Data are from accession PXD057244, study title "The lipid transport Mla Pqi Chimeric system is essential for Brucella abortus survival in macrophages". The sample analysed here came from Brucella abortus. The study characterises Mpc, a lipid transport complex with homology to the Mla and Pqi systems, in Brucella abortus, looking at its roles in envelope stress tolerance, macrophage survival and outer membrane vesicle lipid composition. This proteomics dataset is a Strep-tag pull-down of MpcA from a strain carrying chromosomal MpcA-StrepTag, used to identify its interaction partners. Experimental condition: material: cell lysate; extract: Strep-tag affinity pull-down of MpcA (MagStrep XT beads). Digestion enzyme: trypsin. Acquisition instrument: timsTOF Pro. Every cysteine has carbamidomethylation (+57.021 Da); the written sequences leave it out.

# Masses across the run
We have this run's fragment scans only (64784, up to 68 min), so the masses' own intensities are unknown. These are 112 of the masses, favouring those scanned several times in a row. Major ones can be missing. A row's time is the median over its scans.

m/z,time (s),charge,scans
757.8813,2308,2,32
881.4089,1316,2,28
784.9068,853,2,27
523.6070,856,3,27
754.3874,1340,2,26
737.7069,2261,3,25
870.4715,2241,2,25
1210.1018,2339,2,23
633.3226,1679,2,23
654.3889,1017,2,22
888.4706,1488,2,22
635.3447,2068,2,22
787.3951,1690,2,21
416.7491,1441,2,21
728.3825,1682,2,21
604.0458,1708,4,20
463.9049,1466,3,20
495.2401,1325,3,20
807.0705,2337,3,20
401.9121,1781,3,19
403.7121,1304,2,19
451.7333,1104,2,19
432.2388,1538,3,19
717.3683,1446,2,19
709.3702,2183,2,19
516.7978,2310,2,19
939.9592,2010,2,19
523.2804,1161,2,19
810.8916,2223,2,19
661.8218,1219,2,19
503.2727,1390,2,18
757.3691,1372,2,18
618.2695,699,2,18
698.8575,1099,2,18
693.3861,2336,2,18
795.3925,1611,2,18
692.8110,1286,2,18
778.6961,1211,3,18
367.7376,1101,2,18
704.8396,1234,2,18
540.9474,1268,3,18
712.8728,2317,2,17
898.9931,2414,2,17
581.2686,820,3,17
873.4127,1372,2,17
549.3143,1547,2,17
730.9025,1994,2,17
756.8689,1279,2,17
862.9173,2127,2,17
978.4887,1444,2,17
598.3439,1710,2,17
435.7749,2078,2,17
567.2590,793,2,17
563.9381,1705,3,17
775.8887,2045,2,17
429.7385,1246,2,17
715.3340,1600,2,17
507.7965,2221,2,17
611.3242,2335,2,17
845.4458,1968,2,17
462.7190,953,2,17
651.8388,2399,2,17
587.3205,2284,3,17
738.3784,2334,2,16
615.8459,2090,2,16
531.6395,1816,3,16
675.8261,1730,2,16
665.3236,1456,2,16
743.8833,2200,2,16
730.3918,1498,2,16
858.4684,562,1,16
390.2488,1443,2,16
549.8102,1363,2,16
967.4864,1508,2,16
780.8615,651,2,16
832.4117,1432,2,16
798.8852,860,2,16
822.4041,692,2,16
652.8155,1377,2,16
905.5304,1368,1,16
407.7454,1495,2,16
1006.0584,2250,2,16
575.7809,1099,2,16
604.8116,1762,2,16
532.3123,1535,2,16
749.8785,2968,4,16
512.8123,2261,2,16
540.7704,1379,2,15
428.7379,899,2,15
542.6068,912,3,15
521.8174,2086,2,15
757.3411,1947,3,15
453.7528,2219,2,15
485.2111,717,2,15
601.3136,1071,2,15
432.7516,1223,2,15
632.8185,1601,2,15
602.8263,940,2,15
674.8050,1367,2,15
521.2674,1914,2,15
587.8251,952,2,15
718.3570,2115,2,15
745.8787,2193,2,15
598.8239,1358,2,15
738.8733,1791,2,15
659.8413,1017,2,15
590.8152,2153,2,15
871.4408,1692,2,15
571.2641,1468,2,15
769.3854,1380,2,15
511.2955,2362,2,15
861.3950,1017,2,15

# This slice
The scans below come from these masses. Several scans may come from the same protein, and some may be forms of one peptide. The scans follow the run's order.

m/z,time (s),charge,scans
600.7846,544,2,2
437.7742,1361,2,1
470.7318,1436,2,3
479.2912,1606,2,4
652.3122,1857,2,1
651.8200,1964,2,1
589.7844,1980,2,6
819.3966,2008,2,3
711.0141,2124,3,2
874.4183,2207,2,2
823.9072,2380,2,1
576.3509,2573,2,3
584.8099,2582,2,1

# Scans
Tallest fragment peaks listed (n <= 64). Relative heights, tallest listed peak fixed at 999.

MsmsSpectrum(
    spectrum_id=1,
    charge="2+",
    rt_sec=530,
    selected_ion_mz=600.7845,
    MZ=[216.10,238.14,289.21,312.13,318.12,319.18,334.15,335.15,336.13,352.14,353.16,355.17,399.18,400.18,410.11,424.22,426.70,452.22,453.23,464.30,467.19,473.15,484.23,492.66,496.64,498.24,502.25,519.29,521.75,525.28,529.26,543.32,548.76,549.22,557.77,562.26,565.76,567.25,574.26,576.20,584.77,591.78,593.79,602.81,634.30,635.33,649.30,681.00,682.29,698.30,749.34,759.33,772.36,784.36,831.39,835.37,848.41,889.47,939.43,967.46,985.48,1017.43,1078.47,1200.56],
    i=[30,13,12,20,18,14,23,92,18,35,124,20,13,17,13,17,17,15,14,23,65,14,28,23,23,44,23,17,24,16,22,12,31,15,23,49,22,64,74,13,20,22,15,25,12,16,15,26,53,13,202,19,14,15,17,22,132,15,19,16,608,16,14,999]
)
Matched peaks:
519.29 → y5
634.30 → y6 +D
749.34 → y7 +D
848.41 → y8 +V
985.48 → y9 +H
216.10 → b2 +SQ
353.16 → b3 +H
452.22 → b4 +V
567.25 → b5 +D
682.29 → b6 +D
831.39 → y8-NH3
967.46 → y9-H2O
484.23 → y9-H2O 2+
548.76 → y10-NH3 2+
335.15 → b3-H2O
336.13 → b3-NH3
591.78 → parent-H2O 2+
1200.56 → parent
Putative peptide: SQHVDDVTGSR (99%)
Source protein: Delta-aminolevulinic acid dehydratase (hemB, Q57DZ2)

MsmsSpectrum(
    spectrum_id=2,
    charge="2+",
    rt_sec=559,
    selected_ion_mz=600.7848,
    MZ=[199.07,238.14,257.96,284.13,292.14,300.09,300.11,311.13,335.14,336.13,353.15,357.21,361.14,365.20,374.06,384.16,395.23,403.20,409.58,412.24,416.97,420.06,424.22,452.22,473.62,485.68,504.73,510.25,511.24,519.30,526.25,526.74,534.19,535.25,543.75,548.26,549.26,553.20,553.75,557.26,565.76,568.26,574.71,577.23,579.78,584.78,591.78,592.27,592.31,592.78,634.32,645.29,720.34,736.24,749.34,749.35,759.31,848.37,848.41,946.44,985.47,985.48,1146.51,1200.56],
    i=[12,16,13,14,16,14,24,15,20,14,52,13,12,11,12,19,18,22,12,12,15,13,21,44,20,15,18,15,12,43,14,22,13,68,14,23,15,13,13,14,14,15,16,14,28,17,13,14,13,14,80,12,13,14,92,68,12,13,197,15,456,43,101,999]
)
Same precursor as scan 1 and at about the same time. Shared peaks include scan 1's b3, b4, y5, y6, y7, y8 and y9.
Matched peaks:
519.30 → y5
634.32 → y6 +D
749.34 → y7 +D
848.41 → y8 +V
985.47 → y9 +H
557.26 → y10 2+ +Q
353.15 → b3 +SQH
452.22 → b4 +V
284.13 → b5 2+ +D
403.20 → y4-NH3
548.26 → y10-H2O 2+
199.07 → b2-NH3
335.14 → b3-H2O
336.13 → b3-NH3
504.73 → b10-H2O 2+
591.78 → parent-H2O 2+
592.27 → parent-NH3 2+
1200.56 → parent
Putative peptide: SQHVDDVTGSR (99%)
Source protein: Delta-aminolevulinic acid dehydratase (hemB, Q57DZ2)

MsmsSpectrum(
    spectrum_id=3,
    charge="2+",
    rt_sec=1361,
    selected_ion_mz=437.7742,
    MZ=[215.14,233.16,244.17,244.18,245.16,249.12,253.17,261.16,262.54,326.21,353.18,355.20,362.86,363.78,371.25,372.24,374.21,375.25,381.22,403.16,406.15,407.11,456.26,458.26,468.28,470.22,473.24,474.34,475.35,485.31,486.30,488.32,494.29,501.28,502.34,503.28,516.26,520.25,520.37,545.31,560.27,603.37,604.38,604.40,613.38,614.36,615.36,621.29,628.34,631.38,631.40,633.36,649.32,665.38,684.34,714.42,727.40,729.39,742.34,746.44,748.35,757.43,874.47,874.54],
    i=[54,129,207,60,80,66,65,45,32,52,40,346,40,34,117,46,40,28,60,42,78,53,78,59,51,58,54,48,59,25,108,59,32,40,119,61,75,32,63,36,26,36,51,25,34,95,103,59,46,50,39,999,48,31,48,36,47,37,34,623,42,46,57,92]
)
Matched peaks:
244.17 → y2 +PK
486.30 → y4 +LE
633.36 → y5 +F
746.44 → y6 +L
502.34 → b4
631.38 → b5 +E
468.28 → y4-H2O
615.36 → y5-H2O
371.25 → b3-H2O
485.31 → b4-NH3
613.38 → b5-H2O
614.36 → b5-NH3
474.34 → a4
874.54 → parent
503.28 → internal-LFLE
Putative peptide: KLFLEPK (99%)
Source protein: OmpW family (BAB1_1579, Q2YRS4)

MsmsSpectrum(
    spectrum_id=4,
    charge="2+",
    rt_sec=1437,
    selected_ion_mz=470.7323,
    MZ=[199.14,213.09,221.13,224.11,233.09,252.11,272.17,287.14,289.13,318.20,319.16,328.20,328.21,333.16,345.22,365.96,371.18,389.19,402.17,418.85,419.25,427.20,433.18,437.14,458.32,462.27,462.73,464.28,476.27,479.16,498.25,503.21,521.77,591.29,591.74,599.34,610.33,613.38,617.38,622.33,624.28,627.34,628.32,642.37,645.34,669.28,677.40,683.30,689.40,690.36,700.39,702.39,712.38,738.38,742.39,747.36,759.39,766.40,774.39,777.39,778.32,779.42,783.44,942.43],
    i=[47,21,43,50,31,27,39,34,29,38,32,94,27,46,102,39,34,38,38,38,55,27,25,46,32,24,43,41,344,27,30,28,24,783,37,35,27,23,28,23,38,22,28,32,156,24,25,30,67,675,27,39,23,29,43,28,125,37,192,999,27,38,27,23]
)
Matched peaks:
345.22 → y3 +AVR
476.27 → y4 +M
591.29 → y5 +D
690.36 → y6 +V
777.39 → y7 +S
328.20 → y3-NH3
759.39 → y7-H2O
233.09 → b2-H2O
Putative peptide: YSVDMAVR (99%)
Source protein: Delta-aminolevulinic acid dehydratase (hemB, Q57DZ2)

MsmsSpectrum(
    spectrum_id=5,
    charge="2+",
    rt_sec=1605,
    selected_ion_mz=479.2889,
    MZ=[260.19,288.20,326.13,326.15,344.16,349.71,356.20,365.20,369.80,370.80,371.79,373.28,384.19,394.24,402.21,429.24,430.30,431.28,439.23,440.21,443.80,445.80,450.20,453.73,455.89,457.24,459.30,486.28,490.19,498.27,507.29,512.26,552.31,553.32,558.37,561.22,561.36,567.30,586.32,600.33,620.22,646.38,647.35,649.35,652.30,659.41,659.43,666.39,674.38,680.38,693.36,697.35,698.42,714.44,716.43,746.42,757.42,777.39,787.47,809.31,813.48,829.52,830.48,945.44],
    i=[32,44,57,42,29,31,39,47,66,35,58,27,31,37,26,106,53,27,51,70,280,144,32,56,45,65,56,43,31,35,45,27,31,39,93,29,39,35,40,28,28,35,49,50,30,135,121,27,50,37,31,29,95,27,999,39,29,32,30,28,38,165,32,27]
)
Matched peaks:
373.28 → y3 +LLK
430.30 → y4 +G
558.37 → y5 +Q
659.41 → y6 +T
716.43 → y7 +G
829.52 → y8 +I
698.42 → y7-H2O
349.71 → y7-H2O 2+
680.38 → b8-H2O
344.16 → internal-GTQG
Putative peptide: GAIGTQGLLK (99%)
Source protein: Delta-aminolevulinic acid dehydratase (hemB, Q57DZ2)

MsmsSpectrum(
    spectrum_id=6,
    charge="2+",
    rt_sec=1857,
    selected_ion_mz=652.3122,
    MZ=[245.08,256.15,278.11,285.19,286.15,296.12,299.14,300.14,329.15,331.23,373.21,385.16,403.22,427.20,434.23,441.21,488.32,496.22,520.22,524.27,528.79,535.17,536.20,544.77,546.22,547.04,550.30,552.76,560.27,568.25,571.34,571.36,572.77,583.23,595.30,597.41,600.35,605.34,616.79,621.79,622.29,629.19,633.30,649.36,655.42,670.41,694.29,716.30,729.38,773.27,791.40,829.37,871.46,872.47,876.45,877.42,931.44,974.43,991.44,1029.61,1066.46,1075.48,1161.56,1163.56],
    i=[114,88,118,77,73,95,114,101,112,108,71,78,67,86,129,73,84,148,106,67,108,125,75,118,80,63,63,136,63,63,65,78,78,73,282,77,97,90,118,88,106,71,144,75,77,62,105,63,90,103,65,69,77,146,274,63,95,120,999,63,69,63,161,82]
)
Matched peaks:
520.22 → y4
633.30 → y5 +I
991.44 → y8 +N[Deamidated]GW
496.22 → y8 2+
552.76 → y9 2+ +I
1161.56 → y10 +G
616.79 → y11 2+ +A
572.77 → y10-NH3 2+
Putative peptide: AAGIN[Deamidated]GWIDEEK (95%)
Source protein: Delta-aminolevulinic acid dehydratase (hemB, Q57DZ2)

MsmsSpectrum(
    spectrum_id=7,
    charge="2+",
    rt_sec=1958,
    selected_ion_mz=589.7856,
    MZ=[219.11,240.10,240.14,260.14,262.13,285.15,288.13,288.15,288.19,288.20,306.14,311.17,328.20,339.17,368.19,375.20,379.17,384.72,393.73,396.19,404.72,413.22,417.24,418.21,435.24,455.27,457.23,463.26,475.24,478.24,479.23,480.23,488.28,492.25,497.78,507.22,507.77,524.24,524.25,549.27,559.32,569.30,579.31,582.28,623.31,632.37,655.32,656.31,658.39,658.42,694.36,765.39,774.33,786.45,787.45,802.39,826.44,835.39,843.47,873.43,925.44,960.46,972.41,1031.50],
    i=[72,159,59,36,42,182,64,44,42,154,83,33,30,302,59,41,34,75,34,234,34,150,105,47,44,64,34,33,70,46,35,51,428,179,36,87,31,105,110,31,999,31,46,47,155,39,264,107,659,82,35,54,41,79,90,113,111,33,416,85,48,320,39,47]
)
Matched peaks:
435.24 → y3 +PYR
492.25 → y4 +G
655.32 → y5 +Y
802.39 → y6 +F
873.43 → y7 +A
960.46 → y8 +S
1031.50 → y9 +A
219.11 → b2 +FA
306.14 → b3 +S
524.25 → b5 +AF
418.21 → y3-NH3
475.24 → y4-NH3
288.13 → b3-H2O
Putative peptide: FASAFYGPYR (99%)
Source protein: Delta-aminolevulinic acid dehydratase (hemB, Q57DZ2)

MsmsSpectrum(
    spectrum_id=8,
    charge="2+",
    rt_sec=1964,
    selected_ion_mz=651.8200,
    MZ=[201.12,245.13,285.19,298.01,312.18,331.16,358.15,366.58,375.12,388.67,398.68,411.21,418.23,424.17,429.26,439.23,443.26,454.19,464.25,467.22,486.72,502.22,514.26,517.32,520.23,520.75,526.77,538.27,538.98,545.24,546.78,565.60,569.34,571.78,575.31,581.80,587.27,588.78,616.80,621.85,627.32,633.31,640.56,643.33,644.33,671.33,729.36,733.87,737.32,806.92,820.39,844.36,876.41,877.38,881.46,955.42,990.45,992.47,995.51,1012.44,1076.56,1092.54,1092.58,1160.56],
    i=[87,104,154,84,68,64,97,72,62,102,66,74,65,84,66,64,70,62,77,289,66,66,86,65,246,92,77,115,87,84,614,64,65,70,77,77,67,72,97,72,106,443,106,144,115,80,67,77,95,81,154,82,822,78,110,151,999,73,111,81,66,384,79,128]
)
Against scan 6, this peptide measures about 0.98 Da lighter. Recurring here: that scan's y4 and y5. Shifted by that mass: scan 6's y8 to 990.45, y10 to 1160.56.
Matched peaks:
520.23 → y4
633.31 → y5 +I
876.41 → y7 +GW
990.45 → y8 +N
1160.56 → y10 +GI
502.22 → y4-H2O
486.72 → y8-H2O 2+
571.78 → y10-H2O 2+
467.22 → b6-NH3
358.15 → internal-NGW
Putative peptide: AAGINGWIDEEK (90%)
Source protein: Delta-aminolevulinic acid dehydratase (hemB, Q57DZ2)

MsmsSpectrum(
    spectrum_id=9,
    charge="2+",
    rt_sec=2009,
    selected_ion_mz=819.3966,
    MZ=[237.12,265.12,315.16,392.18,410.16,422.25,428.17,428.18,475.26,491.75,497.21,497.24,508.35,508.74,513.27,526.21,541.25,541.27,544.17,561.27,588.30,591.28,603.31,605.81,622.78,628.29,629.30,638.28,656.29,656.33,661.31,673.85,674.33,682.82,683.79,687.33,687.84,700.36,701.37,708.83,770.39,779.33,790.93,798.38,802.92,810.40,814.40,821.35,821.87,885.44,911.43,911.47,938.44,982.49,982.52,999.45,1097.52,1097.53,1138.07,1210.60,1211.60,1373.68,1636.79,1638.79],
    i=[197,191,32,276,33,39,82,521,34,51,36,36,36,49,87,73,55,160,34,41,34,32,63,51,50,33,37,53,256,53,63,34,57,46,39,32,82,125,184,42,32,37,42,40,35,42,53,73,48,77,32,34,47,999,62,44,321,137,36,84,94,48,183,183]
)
Matched peaks:
603.31 → y5
700.36 → y6 +P
814.40 → y7 +N
885.44 → y8 +A
982.49 → y9 +P
491.75 → y9 2+
1097.52 → y10 +D
1210.60 → y11 +I
605.81 → y11 2+
1373.68 → y12 +Y
687.33 → y12 2+
265.12 → b2 +TY
428.18 → b3 +Y
541.27 → b4 +I
656.29 → b5 +D
938.44 → b8 +PAN
638.28 → b5-H2O
237.12 → a2
513.27 → a4
810.40 → parent-H2O 2+
392.18 → internal-YID
1211.60 → y11 isotope
Putative peptide: TYYIDPANPEEAVR (99%)
Source protein: Delta-aminolevulinic acid dehydratase (hemB, Q57DZ2)

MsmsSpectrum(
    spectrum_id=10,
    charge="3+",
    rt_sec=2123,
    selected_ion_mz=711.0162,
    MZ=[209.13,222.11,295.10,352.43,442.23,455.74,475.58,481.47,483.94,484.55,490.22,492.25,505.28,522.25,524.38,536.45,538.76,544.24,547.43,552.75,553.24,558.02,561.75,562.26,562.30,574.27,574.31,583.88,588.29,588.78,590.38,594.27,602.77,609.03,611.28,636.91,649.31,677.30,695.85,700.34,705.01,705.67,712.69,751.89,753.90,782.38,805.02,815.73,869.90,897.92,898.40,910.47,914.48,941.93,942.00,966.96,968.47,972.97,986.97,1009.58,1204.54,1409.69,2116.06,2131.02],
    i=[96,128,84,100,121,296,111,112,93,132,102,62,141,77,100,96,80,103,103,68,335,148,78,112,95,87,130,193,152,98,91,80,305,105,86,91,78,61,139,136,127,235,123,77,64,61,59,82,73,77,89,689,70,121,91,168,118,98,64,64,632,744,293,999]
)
Matched peaks:
700.34 → y6
910.47 → y8 +PI
455.74 → y8 2+
505.28 → y9 2+ +V
898.40 → b8
561.75 → b10 2+ +SH
611.28 → b11 2+ +V
677.30 → b6-NH3
552.75 → b10-H2O 2+
553.24 → b10-NH3 2+
1204.54 → b11-NH3
602.77 → b11-NH3 2+
897.92 → b16-H2O 2+
705.01 → parent-H2O 3+
2131.02 → parent
Putative peptide: QALDEHGFSHVPIMSYATK (60%)
Source protein: Delta-aminolevulinic acid dehydratase (hemB, Q57DZ2), if the peptide is right

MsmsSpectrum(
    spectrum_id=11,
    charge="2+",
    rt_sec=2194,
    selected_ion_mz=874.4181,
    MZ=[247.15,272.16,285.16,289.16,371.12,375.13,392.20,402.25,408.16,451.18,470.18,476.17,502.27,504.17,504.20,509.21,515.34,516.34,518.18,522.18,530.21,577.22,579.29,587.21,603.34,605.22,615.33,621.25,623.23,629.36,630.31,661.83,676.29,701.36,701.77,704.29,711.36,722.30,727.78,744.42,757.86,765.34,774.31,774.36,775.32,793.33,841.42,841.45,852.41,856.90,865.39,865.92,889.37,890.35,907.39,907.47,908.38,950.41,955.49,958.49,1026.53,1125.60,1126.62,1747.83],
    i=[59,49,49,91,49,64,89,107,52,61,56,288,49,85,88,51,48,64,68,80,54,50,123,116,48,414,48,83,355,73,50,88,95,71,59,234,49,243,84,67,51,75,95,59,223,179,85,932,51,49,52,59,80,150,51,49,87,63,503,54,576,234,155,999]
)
Matched peaks:
289.16 → y2 +NR
402.25 → y3 +I
841.45 → y7
955.49 → y8 +N
1026.53 → y9 +A
1125.60 → y10 +V
623.23 → b6
722.30 → b7 +V
793.33 → b8 +A
907.39 → b9 +N
605.22 → b6-H2O
704.29 → b7-H2O
775.32 → b8-H2O
889.37 → b9-H2O
890.35 → b9-NH3
765.34 → a8
1747.83 → parent
285.16 → internal-VAN
Putative peptide: TDDGSFVANPDNLINR (99%)
Source protein: Delta-aminolevulinic acid dehydratase (hemB, Q57DZ2)

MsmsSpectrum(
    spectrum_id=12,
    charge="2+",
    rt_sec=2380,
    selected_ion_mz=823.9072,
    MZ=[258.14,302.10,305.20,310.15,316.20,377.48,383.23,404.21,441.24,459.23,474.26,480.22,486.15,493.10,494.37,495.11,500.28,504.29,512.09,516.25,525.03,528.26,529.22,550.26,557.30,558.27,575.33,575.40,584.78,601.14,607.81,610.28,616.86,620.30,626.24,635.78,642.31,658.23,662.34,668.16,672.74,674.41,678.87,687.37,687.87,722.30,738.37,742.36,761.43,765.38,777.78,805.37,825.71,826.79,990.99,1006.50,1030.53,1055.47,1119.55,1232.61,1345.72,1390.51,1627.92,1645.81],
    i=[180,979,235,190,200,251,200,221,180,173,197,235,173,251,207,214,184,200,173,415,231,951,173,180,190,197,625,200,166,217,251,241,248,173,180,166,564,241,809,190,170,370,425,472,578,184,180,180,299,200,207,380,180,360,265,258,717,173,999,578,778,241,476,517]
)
Matched peaks:
504.29 → y4
575.33 → y5 +A
674.41 → y6 +V
761.43 → y7 +S
1119.55 → y10 +NDE
1232.61 → y11 +L
1345.72 → y12 +I
302.10 → b3 +DGE
528.26 → b5 +IL
642.31 → b6 +N
607.81 → y11-H2O 2+
1055.47 → b10-NH3
Putative peptide: DGEILNDESVAMVVR (99%)
Source protein: Delta-aminolevulinic acid dehydratase (hemB, Q57DZ2)

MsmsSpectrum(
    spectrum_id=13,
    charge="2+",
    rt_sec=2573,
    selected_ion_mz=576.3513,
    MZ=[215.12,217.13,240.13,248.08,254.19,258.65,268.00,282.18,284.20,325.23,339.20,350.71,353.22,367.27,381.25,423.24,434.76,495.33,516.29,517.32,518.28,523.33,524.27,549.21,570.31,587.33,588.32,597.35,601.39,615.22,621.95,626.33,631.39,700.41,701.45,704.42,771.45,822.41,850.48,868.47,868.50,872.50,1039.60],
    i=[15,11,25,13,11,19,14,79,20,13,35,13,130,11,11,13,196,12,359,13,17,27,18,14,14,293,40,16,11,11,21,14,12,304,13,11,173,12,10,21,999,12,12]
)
Matched peaks:
516.29 → y4
587.33 → y5 +A
700.41 → y6 +I
350.71 → y6 2+
771.45 → y7 +A
868.50 → y8 +P
434.76 → y8 2+
284.20 → b3 +LGI
381.25 → b4 +P
570.31 → y5-NH3
282.18 → internal-IPA
339.20 → internal-GIPA
353.22 → internal-PAIA
Putative peptide: LGIPAIAPFPR (99%)
Source protein: Delta-aminolevulinic acid dehydratase (hemB, Q57DZ2)

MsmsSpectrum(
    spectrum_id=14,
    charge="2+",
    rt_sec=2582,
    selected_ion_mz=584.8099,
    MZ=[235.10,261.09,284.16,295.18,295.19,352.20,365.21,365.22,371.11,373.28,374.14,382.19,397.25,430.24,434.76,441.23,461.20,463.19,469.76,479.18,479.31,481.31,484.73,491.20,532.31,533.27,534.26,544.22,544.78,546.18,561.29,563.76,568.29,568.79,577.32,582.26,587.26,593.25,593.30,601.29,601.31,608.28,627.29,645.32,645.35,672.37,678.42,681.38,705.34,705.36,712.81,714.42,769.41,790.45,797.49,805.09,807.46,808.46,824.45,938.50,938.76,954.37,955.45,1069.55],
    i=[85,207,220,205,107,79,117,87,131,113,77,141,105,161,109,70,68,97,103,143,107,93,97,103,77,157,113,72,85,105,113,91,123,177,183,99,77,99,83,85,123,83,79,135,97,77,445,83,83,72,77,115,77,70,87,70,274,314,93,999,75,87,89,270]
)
Matched peaks:
365.22 → y3 +AFK
678.42 → y6 +SLL
807.46 → y7 +E
938.50 → y8 +M
469.76 → y8 2+
1069.55 → y9 +M
491.20 → b4
Putative peptide: VMMESLLAFK (99%)
Source protein: Delta-aminolevulinic acid dehydratase (hemB, Q57DZ2)

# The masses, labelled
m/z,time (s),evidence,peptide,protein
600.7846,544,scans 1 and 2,SQHVDDVTGSR,hemB
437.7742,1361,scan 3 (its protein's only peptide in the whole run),KLFLEPK,OmpW family (Q2YRS4) (rests on one peptide)
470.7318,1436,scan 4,YSVDMAVR,hemB
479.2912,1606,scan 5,GAIGTQGLLK,hemB
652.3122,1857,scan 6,AAGIN[Deamidated]GWIDEEK,hemB
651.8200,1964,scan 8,AAGINGWIDEEK,hemB
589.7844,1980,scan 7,FASAFYGPYR,hemB
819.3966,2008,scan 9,TYYIDPANPEEAVR,hemB
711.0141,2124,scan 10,QALDEHGFSHVPIMSYATK (uncertain),"hemB, if the peptide is right"
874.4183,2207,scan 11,TDDGSFVANPDNLINR,hemB
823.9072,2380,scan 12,DGEILNDESVAMVVR,hemB
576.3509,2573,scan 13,LGIPAIAPFPR,hemB
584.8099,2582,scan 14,VMMESLLAFK,hemB

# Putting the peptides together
- Scans 1, 2, 4, 5, 6, 7, 8, 9, 11, 12, 13 and 14: 10 peptides of Delta-aminolevulinic acid dehydratase (hemB, Q57DZ2). These scans cover residues 14-24, 74-81, 89-99, 106-121, 155-169, 216-235, 240-253 and 303-324 of its 345 residues. Scan 10 may belong here too.